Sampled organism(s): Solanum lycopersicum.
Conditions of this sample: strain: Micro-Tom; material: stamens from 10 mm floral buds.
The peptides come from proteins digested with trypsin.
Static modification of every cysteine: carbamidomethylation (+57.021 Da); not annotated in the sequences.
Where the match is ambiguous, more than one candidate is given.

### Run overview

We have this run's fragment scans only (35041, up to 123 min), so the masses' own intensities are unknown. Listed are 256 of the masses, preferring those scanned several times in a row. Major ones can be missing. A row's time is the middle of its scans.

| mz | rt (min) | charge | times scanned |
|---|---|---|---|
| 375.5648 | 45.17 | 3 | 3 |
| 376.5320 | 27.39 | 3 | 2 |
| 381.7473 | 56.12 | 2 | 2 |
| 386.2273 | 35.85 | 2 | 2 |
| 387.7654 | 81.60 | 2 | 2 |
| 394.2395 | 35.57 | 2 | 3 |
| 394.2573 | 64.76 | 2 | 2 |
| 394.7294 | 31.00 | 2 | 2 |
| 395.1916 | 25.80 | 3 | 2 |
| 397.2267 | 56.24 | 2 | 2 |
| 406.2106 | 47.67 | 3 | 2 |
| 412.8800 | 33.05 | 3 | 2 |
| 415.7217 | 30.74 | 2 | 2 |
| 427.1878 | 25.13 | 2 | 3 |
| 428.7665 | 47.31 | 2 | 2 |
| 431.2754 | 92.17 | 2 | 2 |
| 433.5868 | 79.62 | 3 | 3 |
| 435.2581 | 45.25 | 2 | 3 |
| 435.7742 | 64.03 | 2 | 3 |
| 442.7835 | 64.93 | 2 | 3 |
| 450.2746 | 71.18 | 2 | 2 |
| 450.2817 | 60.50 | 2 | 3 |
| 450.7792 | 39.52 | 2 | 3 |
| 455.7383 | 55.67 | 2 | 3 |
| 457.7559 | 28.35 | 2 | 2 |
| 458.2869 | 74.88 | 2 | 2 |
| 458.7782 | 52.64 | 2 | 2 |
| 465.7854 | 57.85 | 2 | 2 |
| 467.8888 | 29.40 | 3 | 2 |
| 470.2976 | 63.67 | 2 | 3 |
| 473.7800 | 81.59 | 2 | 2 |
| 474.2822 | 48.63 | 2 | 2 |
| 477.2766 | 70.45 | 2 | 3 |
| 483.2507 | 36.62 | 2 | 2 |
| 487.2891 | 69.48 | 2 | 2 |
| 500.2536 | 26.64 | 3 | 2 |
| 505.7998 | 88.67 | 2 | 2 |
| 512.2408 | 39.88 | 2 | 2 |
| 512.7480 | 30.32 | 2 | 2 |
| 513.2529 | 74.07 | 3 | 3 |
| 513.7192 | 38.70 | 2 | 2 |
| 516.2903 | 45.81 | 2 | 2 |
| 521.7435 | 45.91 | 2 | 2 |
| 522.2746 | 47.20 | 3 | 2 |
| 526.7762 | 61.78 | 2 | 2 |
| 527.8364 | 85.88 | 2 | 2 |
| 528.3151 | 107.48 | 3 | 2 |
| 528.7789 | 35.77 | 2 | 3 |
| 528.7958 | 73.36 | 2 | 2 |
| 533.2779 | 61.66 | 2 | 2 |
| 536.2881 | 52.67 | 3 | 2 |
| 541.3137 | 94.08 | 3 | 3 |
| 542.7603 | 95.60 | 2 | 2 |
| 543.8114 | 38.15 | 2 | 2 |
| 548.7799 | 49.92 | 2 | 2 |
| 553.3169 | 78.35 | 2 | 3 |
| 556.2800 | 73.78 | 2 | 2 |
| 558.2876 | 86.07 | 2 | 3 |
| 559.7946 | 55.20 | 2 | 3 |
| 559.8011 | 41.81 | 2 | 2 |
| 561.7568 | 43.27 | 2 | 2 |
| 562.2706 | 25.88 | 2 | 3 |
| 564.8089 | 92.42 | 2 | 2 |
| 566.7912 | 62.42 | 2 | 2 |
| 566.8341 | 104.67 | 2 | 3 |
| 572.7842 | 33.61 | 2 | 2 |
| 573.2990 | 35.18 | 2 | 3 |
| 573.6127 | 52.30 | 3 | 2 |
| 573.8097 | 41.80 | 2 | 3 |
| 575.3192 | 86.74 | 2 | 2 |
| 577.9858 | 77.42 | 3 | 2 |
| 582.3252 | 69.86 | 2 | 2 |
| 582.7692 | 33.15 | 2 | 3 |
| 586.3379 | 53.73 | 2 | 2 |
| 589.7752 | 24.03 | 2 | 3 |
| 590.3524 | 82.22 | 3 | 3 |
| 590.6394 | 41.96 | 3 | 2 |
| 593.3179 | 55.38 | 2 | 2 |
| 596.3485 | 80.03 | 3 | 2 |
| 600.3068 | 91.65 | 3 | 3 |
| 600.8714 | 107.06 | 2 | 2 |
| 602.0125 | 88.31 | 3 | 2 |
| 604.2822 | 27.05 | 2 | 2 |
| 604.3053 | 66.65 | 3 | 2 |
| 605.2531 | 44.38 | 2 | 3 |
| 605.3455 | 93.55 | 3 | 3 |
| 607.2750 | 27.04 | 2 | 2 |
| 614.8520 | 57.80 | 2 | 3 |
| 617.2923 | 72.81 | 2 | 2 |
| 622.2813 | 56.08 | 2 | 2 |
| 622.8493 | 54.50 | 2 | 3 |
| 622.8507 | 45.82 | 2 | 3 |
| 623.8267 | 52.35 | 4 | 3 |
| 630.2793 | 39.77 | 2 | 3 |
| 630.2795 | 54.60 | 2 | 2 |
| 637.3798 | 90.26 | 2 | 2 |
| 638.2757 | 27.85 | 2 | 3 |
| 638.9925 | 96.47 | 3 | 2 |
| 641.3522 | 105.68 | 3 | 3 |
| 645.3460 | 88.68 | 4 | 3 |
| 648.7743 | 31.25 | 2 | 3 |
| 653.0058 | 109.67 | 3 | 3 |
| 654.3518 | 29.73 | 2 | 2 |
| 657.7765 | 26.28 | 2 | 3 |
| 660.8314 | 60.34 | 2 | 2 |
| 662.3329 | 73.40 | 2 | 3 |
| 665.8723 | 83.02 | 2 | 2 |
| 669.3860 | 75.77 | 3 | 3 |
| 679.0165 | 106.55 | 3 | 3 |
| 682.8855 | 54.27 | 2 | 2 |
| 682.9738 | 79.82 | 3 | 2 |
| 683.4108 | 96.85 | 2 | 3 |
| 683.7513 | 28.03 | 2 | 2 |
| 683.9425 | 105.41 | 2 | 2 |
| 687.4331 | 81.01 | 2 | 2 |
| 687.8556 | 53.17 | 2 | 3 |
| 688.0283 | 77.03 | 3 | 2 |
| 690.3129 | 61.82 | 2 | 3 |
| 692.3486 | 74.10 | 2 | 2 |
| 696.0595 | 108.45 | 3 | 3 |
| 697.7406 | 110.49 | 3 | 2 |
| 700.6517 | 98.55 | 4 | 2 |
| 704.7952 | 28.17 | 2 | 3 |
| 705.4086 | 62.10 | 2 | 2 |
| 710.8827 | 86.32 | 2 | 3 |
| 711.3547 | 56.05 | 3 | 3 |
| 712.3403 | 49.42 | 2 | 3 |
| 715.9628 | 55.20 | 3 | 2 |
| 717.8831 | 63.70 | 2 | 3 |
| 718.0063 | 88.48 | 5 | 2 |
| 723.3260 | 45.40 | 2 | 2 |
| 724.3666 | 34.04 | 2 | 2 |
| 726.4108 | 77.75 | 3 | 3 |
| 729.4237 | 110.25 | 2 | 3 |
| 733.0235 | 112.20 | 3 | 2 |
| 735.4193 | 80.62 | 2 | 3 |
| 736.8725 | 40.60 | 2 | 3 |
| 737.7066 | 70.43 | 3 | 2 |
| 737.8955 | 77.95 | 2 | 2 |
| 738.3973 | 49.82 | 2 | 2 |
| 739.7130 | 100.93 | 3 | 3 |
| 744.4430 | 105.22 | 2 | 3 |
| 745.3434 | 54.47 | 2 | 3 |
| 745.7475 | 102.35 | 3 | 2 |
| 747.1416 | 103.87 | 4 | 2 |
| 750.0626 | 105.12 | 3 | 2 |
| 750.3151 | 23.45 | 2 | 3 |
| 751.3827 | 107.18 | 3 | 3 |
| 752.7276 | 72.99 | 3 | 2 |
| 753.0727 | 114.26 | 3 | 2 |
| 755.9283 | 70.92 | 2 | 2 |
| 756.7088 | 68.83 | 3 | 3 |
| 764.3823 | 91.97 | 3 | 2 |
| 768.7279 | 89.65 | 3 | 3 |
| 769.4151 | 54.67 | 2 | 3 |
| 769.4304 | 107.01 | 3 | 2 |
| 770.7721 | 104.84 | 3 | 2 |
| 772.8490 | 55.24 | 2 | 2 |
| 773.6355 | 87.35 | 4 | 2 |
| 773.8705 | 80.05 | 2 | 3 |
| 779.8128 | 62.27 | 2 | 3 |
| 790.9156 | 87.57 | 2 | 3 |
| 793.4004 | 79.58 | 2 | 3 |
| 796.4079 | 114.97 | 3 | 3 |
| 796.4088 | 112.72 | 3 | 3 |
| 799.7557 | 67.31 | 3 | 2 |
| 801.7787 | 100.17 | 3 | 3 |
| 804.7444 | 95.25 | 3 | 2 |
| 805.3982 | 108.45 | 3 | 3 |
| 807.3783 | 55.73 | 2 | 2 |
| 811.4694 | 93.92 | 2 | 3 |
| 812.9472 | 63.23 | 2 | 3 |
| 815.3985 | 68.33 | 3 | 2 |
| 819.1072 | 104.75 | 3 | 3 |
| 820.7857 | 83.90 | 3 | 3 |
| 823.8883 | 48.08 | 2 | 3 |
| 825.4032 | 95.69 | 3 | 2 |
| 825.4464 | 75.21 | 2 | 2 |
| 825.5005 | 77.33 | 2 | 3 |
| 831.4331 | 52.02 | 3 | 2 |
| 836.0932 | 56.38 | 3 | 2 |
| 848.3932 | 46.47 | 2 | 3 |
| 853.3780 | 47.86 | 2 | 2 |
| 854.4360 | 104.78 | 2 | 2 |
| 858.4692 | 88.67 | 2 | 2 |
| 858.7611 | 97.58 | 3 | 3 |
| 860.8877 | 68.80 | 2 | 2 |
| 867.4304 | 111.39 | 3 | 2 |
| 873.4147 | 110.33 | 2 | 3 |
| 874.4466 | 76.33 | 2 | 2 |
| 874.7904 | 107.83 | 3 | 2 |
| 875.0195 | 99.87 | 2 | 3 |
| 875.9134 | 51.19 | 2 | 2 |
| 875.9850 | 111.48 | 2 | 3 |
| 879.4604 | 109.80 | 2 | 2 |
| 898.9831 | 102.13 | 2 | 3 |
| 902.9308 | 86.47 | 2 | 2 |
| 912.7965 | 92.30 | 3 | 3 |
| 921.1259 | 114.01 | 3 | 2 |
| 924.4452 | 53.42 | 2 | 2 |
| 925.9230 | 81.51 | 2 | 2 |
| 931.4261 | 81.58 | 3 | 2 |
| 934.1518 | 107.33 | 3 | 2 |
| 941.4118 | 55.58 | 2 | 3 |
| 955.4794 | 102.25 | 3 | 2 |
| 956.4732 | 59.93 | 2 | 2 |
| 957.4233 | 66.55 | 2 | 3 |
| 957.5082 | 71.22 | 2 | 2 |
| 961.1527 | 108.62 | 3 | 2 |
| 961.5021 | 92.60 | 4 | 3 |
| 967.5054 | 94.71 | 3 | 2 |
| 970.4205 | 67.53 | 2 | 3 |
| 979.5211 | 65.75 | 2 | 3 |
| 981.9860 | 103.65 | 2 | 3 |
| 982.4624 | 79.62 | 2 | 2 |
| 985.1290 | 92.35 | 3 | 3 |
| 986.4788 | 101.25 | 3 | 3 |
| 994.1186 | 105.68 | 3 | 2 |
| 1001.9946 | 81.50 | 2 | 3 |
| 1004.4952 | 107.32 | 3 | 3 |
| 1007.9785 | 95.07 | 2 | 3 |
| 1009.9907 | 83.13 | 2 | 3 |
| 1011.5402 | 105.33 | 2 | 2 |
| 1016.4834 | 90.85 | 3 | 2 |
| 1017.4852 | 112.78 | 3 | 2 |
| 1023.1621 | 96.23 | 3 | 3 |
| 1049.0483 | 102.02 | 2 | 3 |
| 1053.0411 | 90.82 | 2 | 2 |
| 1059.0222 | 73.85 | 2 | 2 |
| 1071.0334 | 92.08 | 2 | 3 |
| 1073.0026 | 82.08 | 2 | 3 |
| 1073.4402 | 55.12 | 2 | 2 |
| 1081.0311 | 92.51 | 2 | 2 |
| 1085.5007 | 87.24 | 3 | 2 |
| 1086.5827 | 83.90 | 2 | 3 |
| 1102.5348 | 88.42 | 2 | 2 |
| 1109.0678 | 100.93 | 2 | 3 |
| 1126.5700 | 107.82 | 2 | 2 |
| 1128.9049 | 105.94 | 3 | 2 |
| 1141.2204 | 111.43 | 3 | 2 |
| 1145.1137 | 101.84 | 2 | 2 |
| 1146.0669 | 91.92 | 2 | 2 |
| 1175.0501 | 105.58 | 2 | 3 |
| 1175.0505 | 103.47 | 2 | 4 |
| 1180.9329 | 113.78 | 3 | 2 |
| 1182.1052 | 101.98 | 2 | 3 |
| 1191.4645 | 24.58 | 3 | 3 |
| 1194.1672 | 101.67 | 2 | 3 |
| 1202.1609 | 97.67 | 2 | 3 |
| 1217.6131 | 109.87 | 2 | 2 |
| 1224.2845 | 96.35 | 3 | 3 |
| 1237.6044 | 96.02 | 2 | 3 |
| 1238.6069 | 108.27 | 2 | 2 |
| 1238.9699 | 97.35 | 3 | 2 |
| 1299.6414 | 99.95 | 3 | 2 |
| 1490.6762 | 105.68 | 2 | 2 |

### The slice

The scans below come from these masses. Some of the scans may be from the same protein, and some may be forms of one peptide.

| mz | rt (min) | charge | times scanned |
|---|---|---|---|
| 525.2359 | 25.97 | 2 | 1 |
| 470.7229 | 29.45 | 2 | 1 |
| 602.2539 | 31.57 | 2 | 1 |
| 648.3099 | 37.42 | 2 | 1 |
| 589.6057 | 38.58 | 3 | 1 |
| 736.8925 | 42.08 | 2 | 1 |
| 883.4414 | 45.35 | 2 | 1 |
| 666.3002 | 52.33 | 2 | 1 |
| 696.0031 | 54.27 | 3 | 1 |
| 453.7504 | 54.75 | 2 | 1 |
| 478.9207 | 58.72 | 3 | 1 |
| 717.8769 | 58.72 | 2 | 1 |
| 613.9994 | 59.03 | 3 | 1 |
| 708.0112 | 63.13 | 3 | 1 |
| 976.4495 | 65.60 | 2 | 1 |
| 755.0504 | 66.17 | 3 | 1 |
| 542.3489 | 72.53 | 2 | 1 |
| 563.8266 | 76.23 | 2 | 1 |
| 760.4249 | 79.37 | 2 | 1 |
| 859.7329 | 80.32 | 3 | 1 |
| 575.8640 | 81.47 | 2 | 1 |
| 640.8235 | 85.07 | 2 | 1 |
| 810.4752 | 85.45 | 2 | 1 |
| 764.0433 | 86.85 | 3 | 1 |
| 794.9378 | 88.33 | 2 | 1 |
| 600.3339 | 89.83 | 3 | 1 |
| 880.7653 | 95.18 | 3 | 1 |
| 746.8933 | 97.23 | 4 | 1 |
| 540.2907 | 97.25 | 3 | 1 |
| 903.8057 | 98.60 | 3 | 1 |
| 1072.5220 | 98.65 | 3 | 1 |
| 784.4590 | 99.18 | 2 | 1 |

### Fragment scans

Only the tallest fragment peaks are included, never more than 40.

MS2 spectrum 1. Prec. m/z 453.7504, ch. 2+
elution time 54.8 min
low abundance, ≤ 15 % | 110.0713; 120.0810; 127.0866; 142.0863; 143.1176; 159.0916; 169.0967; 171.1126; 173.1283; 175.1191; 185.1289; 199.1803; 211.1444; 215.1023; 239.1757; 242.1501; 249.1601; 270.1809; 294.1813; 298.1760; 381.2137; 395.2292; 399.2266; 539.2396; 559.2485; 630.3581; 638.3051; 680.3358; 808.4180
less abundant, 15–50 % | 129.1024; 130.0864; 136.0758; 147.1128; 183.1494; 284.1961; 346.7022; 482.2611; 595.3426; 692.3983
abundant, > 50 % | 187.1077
Fragment annotation: 147.1128 y1, 294.1813 y2, 395.2292 y3, 482.2611 y4, 595.3426 y5, 298.1760 y5++, 692.3983 y6, 346.7022 y6++, 215.1023 b2, 129.1024 y1-H2O, 130.0864 y1-NH3, 187.1077 a2, 183.1494 int. PL-CO, 211.1444 int. PL, 399.2266 int. PLST, 120.0810 imm. F
Proposed peptide: DVPLSTFK (0.99)

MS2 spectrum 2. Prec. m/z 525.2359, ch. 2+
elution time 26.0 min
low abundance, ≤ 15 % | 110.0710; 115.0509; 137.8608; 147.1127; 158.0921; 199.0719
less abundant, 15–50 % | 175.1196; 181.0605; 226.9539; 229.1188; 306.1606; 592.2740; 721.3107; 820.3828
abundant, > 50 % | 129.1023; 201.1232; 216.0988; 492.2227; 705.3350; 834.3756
Fragment annotation: 175.1196 y1, 306.1606 y2, 492.2227 y4, 705.3350 y6, 834.3756 y7, 216.0988 b2, 158.0921 y1-NH3, 199.0719 b2-NH3
Proposed peptide: SQENVGEMR (0.99)

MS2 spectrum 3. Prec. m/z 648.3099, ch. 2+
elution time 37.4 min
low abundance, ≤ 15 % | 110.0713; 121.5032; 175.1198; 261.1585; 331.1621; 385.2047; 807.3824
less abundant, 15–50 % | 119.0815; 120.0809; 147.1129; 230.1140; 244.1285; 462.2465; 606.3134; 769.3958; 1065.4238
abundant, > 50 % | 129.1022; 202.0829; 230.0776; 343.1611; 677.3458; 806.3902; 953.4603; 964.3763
Fragment annotation: 147.1129 y1, 606.3134 y5, 677.3458 y6, 806.3902 y7, 953.4603 y8, 230.0776 b2, 343.1611 b3, 129.1022 y1-H2O, 202.0829 a2, 244.1285 int. DK, 261.1585 int. LF, 331.1621 int. SDK, 120.0809 imm. F
Proposed peptide: NDLFEASDKEK (0.99)

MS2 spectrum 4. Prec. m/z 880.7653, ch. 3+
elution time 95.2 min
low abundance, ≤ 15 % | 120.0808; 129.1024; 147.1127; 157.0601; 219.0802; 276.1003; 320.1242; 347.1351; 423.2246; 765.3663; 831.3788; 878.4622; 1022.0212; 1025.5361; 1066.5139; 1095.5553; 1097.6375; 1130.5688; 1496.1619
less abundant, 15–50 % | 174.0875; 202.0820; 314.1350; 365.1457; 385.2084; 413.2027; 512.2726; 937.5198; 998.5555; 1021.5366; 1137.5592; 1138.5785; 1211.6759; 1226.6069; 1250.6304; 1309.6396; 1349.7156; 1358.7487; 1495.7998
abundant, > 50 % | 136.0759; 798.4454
Fragment annotation: 798.4454 y7, 998.5555 y9, 1097.6375 y10, 1211.6759 y11, 1358.7487 y12, 1495.7998 y13, 1021.5366 y18++, 1138.5785 y20++, 202.0820 b2, 365.1457 b3, 347.1351 b3-H2O, 174.0875 a2, 320.1242 int. FGD, 120.0808 imm. F, 136.0759 imm. Y
Proposed peptide: NSYSFGDQFVHFNVSIPTNLTPR (0.90)

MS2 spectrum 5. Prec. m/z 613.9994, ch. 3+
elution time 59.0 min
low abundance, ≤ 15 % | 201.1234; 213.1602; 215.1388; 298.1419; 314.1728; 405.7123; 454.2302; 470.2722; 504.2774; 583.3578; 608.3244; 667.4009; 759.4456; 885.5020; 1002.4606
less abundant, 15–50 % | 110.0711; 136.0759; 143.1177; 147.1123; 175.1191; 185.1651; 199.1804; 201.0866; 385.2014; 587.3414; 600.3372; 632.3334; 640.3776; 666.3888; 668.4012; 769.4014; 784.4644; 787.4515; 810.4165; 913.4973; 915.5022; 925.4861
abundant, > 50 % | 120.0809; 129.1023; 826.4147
Fragment annotation: 175.1191 y1, 504.2774 y4, 632.3334 y5, 769.4014 y6, 385.2014 y6++, 826.4147 y7, 925.4861 y8, 470.2722 b4, 583.3578 b5, 640.3776 b6, 787.4515 b7, 915.5022 b8, 608.3244 prec-NH3+++, 201.0866 int. EA, 201.1234 int. LS, 314.1728 int. IEA, 110.0711 imm. H, 120.0809 imm. F
Proposed peptide: RIEAIGFQVGHQLSER (0.99)

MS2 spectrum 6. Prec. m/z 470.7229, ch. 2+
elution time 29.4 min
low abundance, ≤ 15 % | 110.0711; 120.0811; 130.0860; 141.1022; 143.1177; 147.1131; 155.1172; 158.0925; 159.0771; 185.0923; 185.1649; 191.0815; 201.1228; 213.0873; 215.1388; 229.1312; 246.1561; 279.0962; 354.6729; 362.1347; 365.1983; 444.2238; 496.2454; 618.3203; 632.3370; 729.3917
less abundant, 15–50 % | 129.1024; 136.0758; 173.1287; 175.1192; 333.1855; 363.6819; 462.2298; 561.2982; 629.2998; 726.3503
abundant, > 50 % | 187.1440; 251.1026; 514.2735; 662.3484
Fragment annotation: 175.1192 y1, 246.1561 y2, 333.1855 y3, 462.2298 y4, 561.2982 y5, 662.3484 y6, 279.0962 b2, 158.0925 y1-NH3, 229.1312 y2-NH3, 444.2238 y4-H2O, 362.1347 b3-H2O, 251.1026 a2, 159.0771 int. SA, 173.1287 int. TV-CO, 201.1228 int. TV, 136.0758 imm. Y
Proposed peptide: DYTVESAR (0.99)

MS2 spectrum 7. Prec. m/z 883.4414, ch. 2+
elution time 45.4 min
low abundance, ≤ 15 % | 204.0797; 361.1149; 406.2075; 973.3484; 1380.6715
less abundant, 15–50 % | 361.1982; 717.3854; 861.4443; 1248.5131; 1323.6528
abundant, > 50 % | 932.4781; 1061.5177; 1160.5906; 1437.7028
Fragment annotation: 406.2075 y4, 717.3854 y7, 861.4443 y9, 932.4781 y10, 1061.5177 y11, 1160.5906 y12, 1323.6528 y13, 1380.6715 y14, 1437.7028 y15
Proposed peptide: VTQGGYVEAGSPTLGSSR (0.99)

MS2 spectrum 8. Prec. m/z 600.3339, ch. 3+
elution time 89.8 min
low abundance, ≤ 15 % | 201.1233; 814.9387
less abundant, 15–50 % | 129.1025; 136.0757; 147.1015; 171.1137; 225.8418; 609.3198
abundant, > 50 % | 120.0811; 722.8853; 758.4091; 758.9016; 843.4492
Fragment annotation: 609.3198 y9++, 722.8853 y11++, 758.4091 y12++, 814.9387 y13++, 843.4492 y14++, 171.1137 b2
Proposed peptide: LGLANLLELREECLR (0.90)

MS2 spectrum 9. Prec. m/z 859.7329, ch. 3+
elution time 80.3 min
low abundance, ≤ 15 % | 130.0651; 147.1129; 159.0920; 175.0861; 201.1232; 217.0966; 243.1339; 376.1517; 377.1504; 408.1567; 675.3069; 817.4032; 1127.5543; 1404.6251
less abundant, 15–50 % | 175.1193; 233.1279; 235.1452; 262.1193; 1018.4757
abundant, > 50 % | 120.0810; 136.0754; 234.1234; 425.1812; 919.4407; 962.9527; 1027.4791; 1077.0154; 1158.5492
Fragment annotation: 175.1193 y1, 919.4407 y16++, 962.9527 y17++, 1027.4791 y18++, 1077.0154 y19++, 1158.5492 y20++, 262.1193 b2, 425.1812 b3, 1018.4757 y18-H2O++, 408.1567 b3-NH3, 234.1234 a2, 201.1232 int. SI, 120.0810 imm. F, 136.0754 imm. Y
Proposed peptide: NFYVESPSIAAMTEGEVEEYRR (0.90)

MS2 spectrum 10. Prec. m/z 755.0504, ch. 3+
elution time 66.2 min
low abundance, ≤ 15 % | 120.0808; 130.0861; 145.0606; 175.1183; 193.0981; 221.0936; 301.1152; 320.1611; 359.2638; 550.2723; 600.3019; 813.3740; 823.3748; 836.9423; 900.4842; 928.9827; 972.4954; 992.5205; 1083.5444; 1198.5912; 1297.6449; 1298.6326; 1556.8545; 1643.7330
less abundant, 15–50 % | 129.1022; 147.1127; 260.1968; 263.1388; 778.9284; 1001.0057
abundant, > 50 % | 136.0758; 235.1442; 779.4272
Fragment annotation: 147.1127 y1, 260.1968 y2, 359.2638 y3, 1556.8545 y14, 778.9284 y14++, 928.9827 y18++, 972.4954 y19++, 1001.0057 y20++, 263.1388 b2, 320.1611 b3, 129.1022 y1-H2O, 130.0861 y1-NH3, 235.1442 a2, 145.0606 int. GS, 193.0981 int. YG-CO, 221.0936 int. YG, 301.1152 int. EGN, 136.0758 imm. Y, 779.4272 y14++ M+1
Proposed peptide: VYGSGGADPEGNRPGDLYVVLK (0.90)

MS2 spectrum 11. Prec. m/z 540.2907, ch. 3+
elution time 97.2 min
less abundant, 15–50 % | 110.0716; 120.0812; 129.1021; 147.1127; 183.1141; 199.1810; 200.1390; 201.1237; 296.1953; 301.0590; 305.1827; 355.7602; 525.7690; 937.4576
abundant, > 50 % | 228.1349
Fragment annotation: 147.1127 y1, 305.1827 y3, 937.4576 y8, 525.7690 y9++, 228.1349 b2, 129.1021 y1-H2O, 200.1390 a2, 183.1141 int. LS-H2O, 201.1237 int. LS, 110.0716 imm. H, 120.0812 imm. F
Proposed peptide: LNILDLSHNFFTGK (0.90)

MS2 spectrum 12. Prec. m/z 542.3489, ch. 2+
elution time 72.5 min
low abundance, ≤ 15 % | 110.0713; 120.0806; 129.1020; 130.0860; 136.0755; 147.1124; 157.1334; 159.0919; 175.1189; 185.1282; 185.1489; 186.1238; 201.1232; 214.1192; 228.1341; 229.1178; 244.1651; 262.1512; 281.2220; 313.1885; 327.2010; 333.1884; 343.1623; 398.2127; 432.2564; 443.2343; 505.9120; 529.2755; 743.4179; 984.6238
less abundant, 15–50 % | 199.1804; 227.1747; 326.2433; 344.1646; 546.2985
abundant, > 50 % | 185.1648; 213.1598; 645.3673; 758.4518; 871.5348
Fragment annotation: 175.1189 y1, 262.1512 y2, 333.1884 y3, 432.2564 y4, 546.2985 y5, 645.3673 y6, 758.4518 y7, 871.5348 y8, 984.6238 y9, 213.1598 b2, 326.2433 b3, 529.2755 y5-NH3, 185.1648 a2, 186.1238 int. VN-CO, 199.1804 int. LL-CO, 214.1192 int. VN, 227.1747 int. LL, 313.1885 int. VNV, 327.2010 int. IVN
Proposed peptide: VLLIVNVASR (0.99)

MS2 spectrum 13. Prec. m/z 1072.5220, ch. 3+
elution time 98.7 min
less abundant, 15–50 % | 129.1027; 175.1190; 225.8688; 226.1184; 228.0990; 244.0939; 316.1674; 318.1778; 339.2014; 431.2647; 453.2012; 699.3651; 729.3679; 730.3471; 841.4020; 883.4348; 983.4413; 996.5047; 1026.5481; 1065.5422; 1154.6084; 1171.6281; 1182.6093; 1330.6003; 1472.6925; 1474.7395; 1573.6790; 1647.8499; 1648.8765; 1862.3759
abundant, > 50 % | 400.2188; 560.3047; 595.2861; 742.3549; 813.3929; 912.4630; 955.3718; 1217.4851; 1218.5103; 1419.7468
Fragment annotation: no ion series assigned
Proposed peptide: not identified

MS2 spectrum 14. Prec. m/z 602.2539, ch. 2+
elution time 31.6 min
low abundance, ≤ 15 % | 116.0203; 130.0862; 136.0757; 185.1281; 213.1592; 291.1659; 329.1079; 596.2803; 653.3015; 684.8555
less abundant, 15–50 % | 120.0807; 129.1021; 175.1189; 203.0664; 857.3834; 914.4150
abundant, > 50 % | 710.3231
Fragment annotation: 175.1189 y1, 596.2803 y5, 653.3015 y6, 710.3231 y7, 857.3834 y8, 914.4150 y9, 203.0664 b2, 329.1079 b4-H2O, 120.0807 imm. F, 136.0757 imm. Y
Proposed peptide: SDSGFGGGSNYR (0.99)

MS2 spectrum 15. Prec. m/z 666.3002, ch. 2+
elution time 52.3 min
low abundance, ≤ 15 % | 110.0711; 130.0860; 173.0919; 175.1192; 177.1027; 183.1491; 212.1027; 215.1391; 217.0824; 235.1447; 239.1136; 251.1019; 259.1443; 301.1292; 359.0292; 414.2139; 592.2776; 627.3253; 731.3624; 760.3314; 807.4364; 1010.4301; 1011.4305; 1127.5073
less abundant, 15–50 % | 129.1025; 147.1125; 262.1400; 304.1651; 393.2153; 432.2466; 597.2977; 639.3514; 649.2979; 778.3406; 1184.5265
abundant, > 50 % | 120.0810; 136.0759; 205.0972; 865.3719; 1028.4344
Fragment annotation: 147.1125 y1, 262.1400 y2, 432.2466 y4, 592.2776 y5, 649.2979 y6, 778.3406 y7, 865.3719 y8, 1028.4344 y9, 1127.5073 y10, 1184.5265 y11, 205.0972 b2, 304.1651 b3, 129.1025 y1-H2O, 130.0860 y1-NH3, 760.3314 y7-H2O, 1010.4301 y9-H2O, 177.1027 a2, 217.0824 int. SE, 251.1019 int. YS, 120.0810 imm. F, 136.0759 imm. Y
Proposed peptide: FGVYSEGCGLDK (0.99)

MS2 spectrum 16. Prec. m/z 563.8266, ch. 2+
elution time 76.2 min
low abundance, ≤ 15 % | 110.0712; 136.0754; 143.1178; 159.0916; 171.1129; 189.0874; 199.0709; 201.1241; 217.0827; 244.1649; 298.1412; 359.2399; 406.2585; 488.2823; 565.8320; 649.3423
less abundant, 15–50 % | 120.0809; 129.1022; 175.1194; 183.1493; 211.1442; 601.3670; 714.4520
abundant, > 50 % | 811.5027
Fragment annotation: 175.1194 y1, 359.2399 y3, 488.2823 y4, 601.3670 y5, 714.4520 y6, 811.5027 y7, 406.2585 y7++, 217.0827 b2, 199.0709 b2-H2O, 298.1412 b3-H2O, 189.0874 a2, 183.1493 int. PL-CO, 201.1241 int. TV, 211.1442 int. PL
Proposed peptide: DTVPLIELAR (0.99)

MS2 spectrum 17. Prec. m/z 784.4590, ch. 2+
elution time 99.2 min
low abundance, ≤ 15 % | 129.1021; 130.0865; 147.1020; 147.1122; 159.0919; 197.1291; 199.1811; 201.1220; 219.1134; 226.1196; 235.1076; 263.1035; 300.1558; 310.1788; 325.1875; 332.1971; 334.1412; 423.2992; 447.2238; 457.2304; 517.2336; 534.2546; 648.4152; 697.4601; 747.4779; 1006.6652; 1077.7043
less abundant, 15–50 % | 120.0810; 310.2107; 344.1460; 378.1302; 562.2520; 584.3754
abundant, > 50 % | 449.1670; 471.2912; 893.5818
Fragment annotation: 147.1122 y1, 471.2912 y5, 584.3754 y6, 697.4601 y7, 893.5818 y9, 1006.6652 y10, 1077.7043 y11, 344.1460 b3, 562.2520 b5, 129.1021 y1-H2O, 130.0865 y1-NH3, 201.1220 a2, 534.2546 a5, 197.1291 int. PV, 219.1134 int. FA, 226.1196 int. PGA, 235.1076 int. DF-CO, 263.1035 int. DF, 310.2107 int. IPV, 325.1875 int. PGAV, 332.1971 int. FAI, 334.1412 int. DFA, 378.1302 int. DDF, 423.2992 int. IPVI, 447.2238 int. DFAI, 449.1670 int. DDFA, 120.0810 imm. F
Proposed peptide: IDDFAIPVILPGAVK (0.99)

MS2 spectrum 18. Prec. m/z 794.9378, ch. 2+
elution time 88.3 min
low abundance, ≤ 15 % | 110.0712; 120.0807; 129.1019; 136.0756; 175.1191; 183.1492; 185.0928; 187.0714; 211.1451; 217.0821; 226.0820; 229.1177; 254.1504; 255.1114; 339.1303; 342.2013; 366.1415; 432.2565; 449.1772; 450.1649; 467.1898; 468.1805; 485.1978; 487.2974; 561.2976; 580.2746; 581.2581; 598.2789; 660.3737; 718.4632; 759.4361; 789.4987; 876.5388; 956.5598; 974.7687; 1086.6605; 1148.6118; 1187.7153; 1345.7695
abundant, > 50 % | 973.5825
Fragment annotation: 175.1191 y1, 718.4632 y6, 789.4987 y7, 876.5388 y8, 973.5825 y9, 487.2974 y9++, 1086.6605 y10, 1187.7153 y11, 1345.7695 y13, 956.5598 y9-NH3, 226.0820 b2-H2O, 485.1978 b5-H2O, 598.2789 b6-H2O, 183.1492 int. LP-CO, 185.0928 int. PS, 211.1451 int. LP, 120.0807 imm. F
Proposed peptide: ENGTTLPSAGLFIIR (0.99)

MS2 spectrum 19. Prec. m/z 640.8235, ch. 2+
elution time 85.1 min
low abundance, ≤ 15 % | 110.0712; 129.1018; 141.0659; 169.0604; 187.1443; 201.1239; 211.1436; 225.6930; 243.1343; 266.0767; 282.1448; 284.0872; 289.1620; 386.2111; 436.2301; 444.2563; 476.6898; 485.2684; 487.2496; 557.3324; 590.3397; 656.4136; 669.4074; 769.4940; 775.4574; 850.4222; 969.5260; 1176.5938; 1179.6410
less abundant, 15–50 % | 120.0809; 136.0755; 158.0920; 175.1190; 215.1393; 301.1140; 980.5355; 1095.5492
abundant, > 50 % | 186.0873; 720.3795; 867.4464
Fragment annotation: 175.1190 y1, 289.1620 y2, 436.2301 y3, 720.3795 y6, 867.4464 y7, 980.5355 y8, 1095.5492 y9, 186.0873 b2, 301.1140 b3, 850.4222 y7-NH3, 169.0604 b2-NH3, 284.0872 b3-NH3, 158.0920 a2, 120.0809 imm. F
Proposed peptide: NADIFGNIFNR (0.99)

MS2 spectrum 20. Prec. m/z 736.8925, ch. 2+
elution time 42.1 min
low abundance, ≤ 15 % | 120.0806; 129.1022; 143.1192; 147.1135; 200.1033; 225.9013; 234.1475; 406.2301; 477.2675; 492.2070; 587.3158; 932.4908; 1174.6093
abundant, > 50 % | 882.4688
Fragment annotation: 147.1135 y1, 234.1475 y2, 406.2301 y4, 477.2675 y5, 1174.6093 y12, 129.1022 y1-H2O, 143.1192 a2
Proposed peptide: VAQNGADQIVATASK (0.90)

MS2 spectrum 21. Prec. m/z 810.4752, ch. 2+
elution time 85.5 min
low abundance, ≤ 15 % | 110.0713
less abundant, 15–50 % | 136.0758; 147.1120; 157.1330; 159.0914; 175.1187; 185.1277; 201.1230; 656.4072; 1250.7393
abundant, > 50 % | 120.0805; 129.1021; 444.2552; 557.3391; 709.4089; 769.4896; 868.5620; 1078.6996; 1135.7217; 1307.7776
Fragment annotation: 175.1187 y1, 444.2552 y4, 557.3391 y5, 656.4072 y6, 769.4896 y7, 868.5620 y8, 1078.6996 y10, 1135.7217 y11, 1250.7393 y12, 1307.7776 y13, 185.1277 b2, 709.4089 y14-H2O++, 157.1330 a2
Proposed peptide: LAQGDGPIVLVLAPTR (0.99)

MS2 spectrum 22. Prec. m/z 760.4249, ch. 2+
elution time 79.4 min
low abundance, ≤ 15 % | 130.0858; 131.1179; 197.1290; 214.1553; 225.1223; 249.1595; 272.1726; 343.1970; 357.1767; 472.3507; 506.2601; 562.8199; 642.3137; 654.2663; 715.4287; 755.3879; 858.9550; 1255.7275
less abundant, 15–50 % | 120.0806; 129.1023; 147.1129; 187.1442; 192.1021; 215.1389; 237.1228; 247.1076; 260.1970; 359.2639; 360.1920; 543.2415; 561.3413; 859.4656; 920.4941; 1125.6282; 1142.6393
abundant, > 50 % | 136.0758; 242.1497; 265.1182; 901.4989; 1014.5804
Fragment annotation: 147.1129 y1, 260.1970 y2, 359.2639 y3, 472.3507 y4, 715.4287 y6, 901.4989 y8, 1014.5804 y9, 1142.6393 y10, 1255.7275 y11, 265.1182 b2, 506.2601 b4, 129.1023 y1-H2O, 130.0858 y1-NH3, 562.8199 y10-H2O++, 247.1076 b2-H2O, 360.1920 b3-H2O, 237.1228 a2, 187.1442 int. TI-CO, 197.1290 int. TI-H2O, 214.1553 int. IQ-CO, 215.1389 int. TI, 242.1497 int. IQ, 343.1970 int. TIQ, 357.1767 int. NEL, 136.0758 imm. Y
Proposed peptide: YTIQLGENELVLK (0.99)

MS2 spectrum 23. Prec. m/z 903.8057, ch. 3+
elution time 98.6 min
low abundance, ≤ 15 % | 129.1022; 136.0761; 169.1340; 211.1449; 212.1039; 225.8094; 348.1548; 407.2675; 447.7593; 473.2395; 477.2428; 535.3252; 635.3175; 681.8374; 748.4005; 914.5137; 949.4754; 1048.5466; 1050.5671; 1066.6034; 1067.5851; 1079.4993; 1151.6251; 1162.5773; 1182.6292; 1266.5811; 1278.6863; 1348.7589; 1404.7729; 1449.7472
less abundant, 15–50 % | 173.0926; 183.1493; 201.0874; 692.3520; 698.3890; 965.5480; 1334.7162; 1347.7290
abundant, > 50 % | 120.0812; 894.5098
Fragment annotation: 407.2675 y3, 535.3252 y4, 698.3890 y5, 894.5098 y7, 447.7593 y7++, 965.5480 y8, 1066.6034 y9, 1334.7162 y12, 201.0874 b2, 348.1548 b3, 1162.5773 b10, 129.1022 y1-H2O, 173.0926 a2, 183.1493 int. PI-CO, 211.1449 int. PI, 212.1039 int. PN, 473.2395 int. PIFD, 635.3175 int. PVYQF, 748.4005 int. PVYQFL, 120.0812 imm. F, 136.0761 imm. Y
Proposed peptide: AEFPIFDKVDVNGPNTAPVYQFLK (0.90)

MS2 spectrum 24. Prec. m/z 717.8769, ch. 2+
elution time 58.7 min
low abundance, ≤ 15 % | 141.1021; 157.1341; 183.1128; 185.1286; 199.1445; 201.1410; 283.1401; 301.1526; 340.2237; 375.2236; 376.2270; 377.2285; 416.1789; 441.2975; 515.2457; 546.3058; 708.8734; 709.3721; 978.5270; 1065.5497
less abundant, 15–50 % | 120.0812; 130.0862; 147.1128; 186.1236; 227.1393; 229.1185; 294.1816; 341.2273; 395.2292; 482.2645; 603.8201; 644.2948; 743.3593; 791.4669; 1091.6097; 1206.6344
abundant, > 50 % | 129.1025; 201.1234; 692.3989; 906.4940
Against scan 1, this peptide measures about 528.25 Da heavier. Recurring here: scan 1's y1, y2, y3, y4 and y6. Moved by the same mass: scan 1's b2 to 743.3593 (b7 here).
Fragment annotation: 147.1128 y1, 294.1816 y2, 395.2292 y3, 482.2645 y4, 692.3989 y6, 791.4669 y7, 906.4940 y8, 1091.6097 y10, 546.3058 y10++, 1206.6344 y11, 603.8201 y11++, 229.1185 b2, 644.2948 b6, 743.3593 b7, 129.1025 y1-H2O, 130.0862 y1-NH3, 201.1234 a2, 708.8734 prec-H2O++, 186.1236 int. GK, 301.1526 int. DGK, 416.1789 int. DGKD, 120.0812 imm. F, 709.3721 prec-H2O++ M+1
Proposed peptide: DIDGKDVPLSTFK (0.99)

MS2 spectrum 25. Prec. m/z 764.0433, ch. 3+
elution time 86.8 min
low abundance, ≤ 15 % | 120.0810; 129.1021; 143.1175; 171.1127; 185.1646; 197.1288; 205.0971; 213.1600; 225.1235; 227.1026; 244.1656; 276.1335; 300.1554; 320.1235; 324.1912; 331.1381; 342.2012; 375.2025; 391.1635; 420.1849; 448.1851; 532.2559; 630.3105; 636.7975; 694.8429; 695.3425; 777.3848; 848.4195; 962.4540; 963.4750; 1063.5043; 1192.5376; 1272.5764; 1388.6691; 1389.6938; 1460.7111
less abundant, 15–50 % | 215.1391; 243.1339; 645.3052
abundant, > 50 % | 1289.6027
Fragment annotation: 630.3105 y5, 777.3848 y6, 848.4195 y7, 962.4540 y8, 1063.5043 y9, 532.2559 y9++, 1192.5376 y10, 1289.6027 y11, 645.3052 y11++, 1388.6691 y12, 694.8429 y12++, 243.1339 b2, 342.2012 b3, 1272.5764 y11-NH3, 636.7975 y11-NH3++, 225.1235 b2-H2O, 324.1912 b3-H2O, 215.1391 a2, 143.1175 int. LG-CO, 171.1127 int. LG, 185.1646 int. LV-CO, 197.1288 int. VP, 205.0971 int. GF, 213.1600 int. LV, 227.1026 int. PE, 276.1335 int. GFA, 320.1235 int. DGF, 375.2025 int. GFAV, 391.1635 int. DGFA, 120.0810 imm. F, 695.3425 y12++ M+1
Proposed peptide: ELVLGDGFAVPETNAFGHNFR (0.99)

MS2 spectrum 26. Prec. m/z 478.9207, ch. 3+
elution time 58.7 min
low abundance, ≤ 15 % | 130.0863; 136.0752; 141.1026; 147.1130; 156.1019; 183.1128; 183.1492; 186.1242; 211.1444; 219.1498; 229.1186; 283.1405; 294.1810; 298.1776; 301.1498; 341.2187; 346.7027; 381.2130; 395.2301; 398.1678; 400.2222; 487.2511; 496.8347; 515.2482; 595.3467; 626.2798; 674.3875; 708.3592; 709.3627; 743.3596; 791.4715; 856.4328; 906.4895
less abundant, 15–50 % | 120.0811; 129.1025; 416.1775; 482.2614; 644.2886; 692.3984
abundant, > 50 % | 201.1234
Same neutral mass as scan 24, in a different charge state and at about the same time. The peaks in common include that scan's b7, y1, y2, y3, y4, y6, y7 and y8.
Fragment annotation: 147.1130 y1, 294.1810 y2, 395.2301 y3, 482.2614 y4, 595.3467 y5, 298.1776 y5++, 692.3984 y6, 346.7027 y6++, 791.4715 y7, 906.4895 y8, 229.1186 b2, 644.2886 b6, 743.3596 b7, 129.1025 y1-H2O, 130.0863 y1-NH3, 674.3875 y6-H2O, 626.2798 b6-H2O, 201.1234 a2, 183.1492 int. PL-CO, 186.1242 int. GK, 211.1444 int. PL, 301.1498 int. DGK, 400.2222 int. GKDV, 416.1775 int. DGKD, 120.0811 imm. F
Proposed peptide: DIDGKDVPLSTFK (0.99)

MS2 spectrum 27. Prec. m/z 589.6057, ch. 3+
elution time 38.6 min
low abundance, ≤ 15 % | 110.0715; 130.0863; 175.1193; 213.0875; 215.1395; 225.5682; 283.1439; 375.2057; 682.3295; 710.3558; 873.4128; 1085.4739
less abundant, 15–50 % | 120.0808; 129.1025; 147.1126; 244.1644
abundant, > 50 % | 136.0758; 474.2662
Fragment annotation: 147.1126 y1, 710.3558 y6, 873.4128 y7, 1085.4739 y9, 682.3295 b5, 129.1025 y1-H2O, 130.0863 y1-NH3, 283.1439 a2, 213.0875 int. PD, 120.0808 imm. F, 136.0758 imm. Y
Proposed peptide: YFKENPDYNNTAYK (0.90)

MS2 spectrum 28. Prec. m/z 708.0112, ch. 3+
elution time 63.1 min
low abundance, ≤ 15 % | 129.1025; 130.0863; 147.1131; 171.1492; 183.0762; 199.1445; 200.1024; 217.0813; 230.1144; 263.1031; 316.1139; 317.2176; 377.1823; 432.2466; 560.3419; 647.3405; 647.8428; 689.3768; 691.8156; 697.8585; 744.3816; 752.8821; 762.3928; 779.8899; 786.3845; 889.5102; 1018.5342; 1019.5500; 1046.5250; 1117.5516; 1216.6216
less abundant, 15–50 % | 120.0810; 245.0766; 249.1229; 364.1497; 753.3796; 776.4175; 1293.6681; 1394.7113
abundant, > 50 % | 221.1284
Fragment annotation: no ion series assigned
Proposed peptide: unidentified

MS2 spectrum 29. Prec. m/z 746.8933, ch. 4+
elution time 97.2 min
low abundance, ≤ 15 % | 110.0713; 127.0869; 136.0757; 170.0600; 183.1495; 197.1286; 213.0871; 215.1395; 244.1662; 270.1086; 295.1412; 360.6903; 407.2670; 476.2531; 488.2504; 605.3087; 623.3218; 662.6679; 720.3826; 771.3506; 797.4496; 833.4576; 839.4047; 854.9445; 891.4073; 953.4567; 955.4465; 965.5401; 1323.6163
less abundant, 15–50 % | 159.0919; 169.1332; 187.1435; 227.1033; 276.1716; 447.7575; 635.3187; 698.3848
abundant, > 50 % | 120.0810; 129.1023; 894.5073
Compared with scan 23, the neutral mass is about 275.15 Da heavier. The peaks in common include that scan's y3, y5, y7, y7++ and y8.
Fragment annotation: 407.2670 y3, 698.3848 y5, 797.4496 y6, 894.5073 y7, 447.7575 y7++, 965.5401 y8, 276.1716 b2, 476.2531 b4, 623.3218 b5, 720.3826 b6, 360.6903 b6++, 833.4576 b7, 129.1023 y1-H2O, 605.3087 b5-H2O, 169.1332 int. PV-CO, 197.1286 int. PV, 488.2504 int. PVYQ, 635.3187 int. PVYQF, 120.0810 imm. F, 136.0757 imm. Y
Proposed peptide: FKAEFPIFDKVDVNGPNTAPVYQFLK (0.90)

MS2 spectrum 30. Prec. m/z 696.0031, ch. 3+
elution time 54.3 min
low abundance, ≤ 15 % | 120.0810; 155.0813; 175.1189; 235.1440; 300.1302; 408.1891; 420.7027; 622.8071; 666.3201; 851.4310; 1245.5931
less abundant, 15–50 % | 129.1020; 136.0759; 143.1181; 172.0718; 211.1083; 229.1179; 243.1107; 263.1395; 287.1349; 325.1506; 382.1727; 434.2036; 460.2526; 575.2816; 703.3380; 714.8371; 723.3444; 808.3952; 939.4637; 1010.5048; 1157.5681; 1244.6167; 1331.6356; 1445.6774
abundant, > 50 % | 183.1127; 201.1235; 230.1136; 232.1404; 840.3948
Fragment annotation: no ion series assigned
Proposed peptide: unidentified

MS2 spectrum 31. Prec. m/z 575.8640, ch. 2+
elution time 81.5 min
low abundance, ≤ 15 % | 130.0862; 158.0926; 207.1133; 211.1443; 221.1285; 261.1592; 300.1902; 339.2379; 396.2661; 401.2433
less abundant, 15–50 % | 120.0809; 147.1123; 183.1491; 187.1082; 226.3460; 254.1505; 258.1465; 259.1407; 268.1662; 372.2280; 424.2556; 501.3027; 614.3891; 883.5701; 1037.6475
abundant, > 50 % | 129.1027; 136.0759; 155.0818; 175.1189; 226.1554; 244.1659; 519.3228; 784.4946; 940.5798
Fragment annotation: 147.1123 y1, 244.1659 y2, 501.3027 y5, 614.3891 y6, 784.4946 y8, 883.5701 y9, 940.5798 y10, 519.3228 y11++, 211.1443 b2, 268.1662 b3, 424.2556 b5, 129.1027 y1-H2O, 130.0862 y1-NH3, 226.1554 y2-H2O, 339.2379 y3-H2O, 183.1491 a2, 155.0818 int. PG, 254.1505 int. PGV, 258.1465 int. IGS
Proposed peptide: LPGVGLIGSLPK (0.99)

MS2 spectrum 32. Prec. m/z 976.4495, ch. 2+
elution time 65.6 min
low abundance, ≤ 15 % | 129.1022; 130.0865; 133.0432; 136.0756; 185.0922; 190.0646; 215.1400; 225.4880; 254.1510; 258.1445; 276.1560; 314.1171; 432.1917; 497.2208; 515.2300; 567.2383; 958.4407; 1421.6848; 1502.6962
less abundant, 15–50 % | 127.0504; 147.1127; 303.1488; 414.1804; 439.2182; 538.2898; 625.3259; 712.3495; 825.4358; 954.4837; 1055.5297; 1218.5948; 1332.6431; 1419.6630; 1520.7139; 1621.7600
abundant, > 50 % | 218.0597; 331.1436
Fragment annotation: 147.1127 y1, 276.1560 y2, 439.2182 y3, 538.2898 y4, 625.3259 y5, 712.3495 y6, 825.4358 y7, 954.4837 y8, 1055.5297 y9, 1218.5948 y10, 1332.6431 y11, 1419.6630 y12, 1520.7139 y13, 1621.7600 y14, 218.0597 b2, 331.1436 b3, 432.1917 b4, 129.1022 y1-H2O, 130.0865 y1-NH3, 258.1445 y2-H2O, 1502.6962 y13-H2O, 414.1804 b4-H2O, 515.2300 b5-H2O, 133.0432 a1, 190.0646 a2, 303.1488 a3, 215.1400 int. LT, 136.0756 imm. Y
Proposed peptide: CGLTTSNYTELSSVYEK (0.99)

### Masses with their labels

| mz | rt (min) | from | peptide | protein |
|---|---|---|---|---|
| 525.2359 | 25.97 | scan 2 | SQENVGEMR | Uncharacterized protein (A0A3Q7I1G1) |
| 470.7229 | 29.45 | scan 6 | DYTVESAR | Inositol oxygenase (A0A3Q7GXV6) |
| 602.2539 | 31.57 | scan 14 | SDSGFGGGSNYR | ER68 |
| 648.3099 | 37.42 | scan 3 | NDLFEASDKEK | Uncharacterized protein (A0A3Q7I1G1) |
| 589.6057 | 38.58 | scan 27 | YFKENPDYNNTAYK | Inositol oxygenase (A0A3Q7GXV6) |
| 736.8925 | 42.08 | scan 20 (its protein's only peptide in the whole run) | VAQNGADQIVATASK | Ribosome biogenesis protein WDR12 homolog (A0A3Q7FX42) (rests on one peptide) |
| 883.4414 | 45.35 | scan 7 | VTQGGYVEAGSPTLGSSR | Golgi SNAP receptor complex member 1 (A0A3Q7EK19) |
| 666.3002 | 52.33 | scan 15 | FGVYSEGCGLDK | Inositol oxygenase (A0A3Q7GXV6) |
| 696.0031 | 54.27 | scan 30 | unassigned | - |
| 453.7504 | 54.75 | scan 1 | DVPLSTFK | Glutathione peroxidase (A0A3Q7HK83) |
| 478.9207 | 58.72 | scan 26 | DIDGKDVPLSTFK | Glutathione peroxidase (A0A3Q7HK83) |
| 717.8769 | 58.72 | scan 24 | DIDGKDVPLSTFK | Glutathione peroxidase (A0A3Q7HK83) |
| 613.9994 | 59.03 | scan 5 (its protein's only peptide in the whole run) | RIEAIGFQVGHQLSER | Uncharacterized protein (A0A3Q7GZN1) (rests on one peptide) |
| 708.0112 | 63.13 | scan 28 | unassigned | - |
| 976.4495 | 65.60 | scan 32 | CGLTTSNYTELSSVYEK | Glutathione peroxidase (A0A3Q7HK83) |
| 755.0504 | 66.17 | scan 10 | VYGSGGADPEGNRPGDLYVVLK | Uncharacterized protein (A0A3Q7EI96) |
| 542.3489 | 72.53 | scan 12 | VLLIVNVASR | Glutathione peroxidase (A0A3Q7HK83) |
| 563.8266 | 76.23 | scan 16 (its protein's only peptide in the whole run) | DTVPLIELAR | Methyltransferase (A0A3Q7G4V3) (rests on one peptide) |
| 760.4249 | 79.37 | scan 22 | YTIQLGENELVLK | Prefoldin subunit 6 (A0A3Q7HJI6) |
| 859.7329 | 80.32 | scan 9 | NFYVESPSIAAMTEGEVEEYRR | ER68 |
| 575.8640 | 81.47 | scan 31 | LPGVGLIGSLPK | Protein kinase domain-containing protein (A0A3Q7H4U9) |
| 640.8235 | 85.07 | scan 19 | NADIFGNIFNR | Uncharacterized protein (A0A3Q7EI96) |
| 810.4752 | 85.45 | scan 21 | LAQGDGPIVLVLAPTR | a variant or close relative of ER68 |
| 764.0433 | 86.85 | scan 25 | ELVLGDGFAVPETNAFGHNFR | Inositol oxygenase (A0A3Q7GXV6) |
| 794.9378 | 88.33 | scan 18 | ENGTTLPSAGLFIIR | Inositol oxygenase (A0A3Q7GXV6) |
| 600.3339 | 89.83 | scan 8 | LGLANLLELREECLR | Pantothenate kinase 2 (A0A3Q7GF42) |
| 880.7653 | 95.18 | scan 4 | NSYSFGDQFVHFNVSIPTNLTPR | Uncharacterized protein (A0A3Q7EI96) |
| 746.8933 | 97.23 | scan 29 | FKAEFPIFDKVDVNGPNTAPVYQFLK | Glutathione peroxidase (A0A3Q7HK83) |
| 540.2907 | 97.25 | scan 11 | LNILDLSHNFFTGK | Protein kinase domain-containing protein (A0A3Q7H4U9) |
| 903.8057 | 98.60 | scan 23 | AEFPIFDKVDVNGPNTAPVYQFLK | Glutathione peroxidase (A0A3Q7HK83) |
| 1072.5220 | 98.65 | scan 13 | unassigned | - |
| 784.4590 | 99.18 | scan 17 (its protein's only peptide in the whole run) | IDDFAIPVILPGAVK | Glabrous enhancer-binding protein-like DBD domain-containing protein (A0A3Q7EMN3) (rests on one peptide) |

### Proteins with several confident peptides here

- Scans 1, 12, 23, 24, 26, 29 and 32: 6 peptides of Glutathione peroxidase (LOC101248896, A0A3Q7HK83). These scans cover residues 88-100, 103-129 and 164-189 of its 238 residues.
- Scans 2 and 3: 2 peptides of Uncharacterized protein (LOC101262843, A0A3Q7I1G1). These scans cover residues 26-34 and 63-73 of its 154 residues.
- Scans 4, 10 and 19: 3 peptides of Uncharacterized protein (LOC101262659, A0A3Q7EI96). These scans cover residues 181-191, 309-330 and 395-417 of its 443 residues.
- Scans 6, 15, 18, 25 and 27: 5 peptides of Inositol oxygenase (A0A3Q7GXV6). These scans cover residues 53-81, 207-220, 223-234 and 251-265 of its 332 residues.
- Scans 9, 14 and 21: 3 peptides of RNA helicase (ER68, Q9SWV9) or of its close relatives.
- Scans 11 and 31: 2 peptides of Protein kinase domain-containing protein (LOC101268878, A0A3Q7H4U9). These scans cover residues 76-87 and 142-155 of its 627 residues.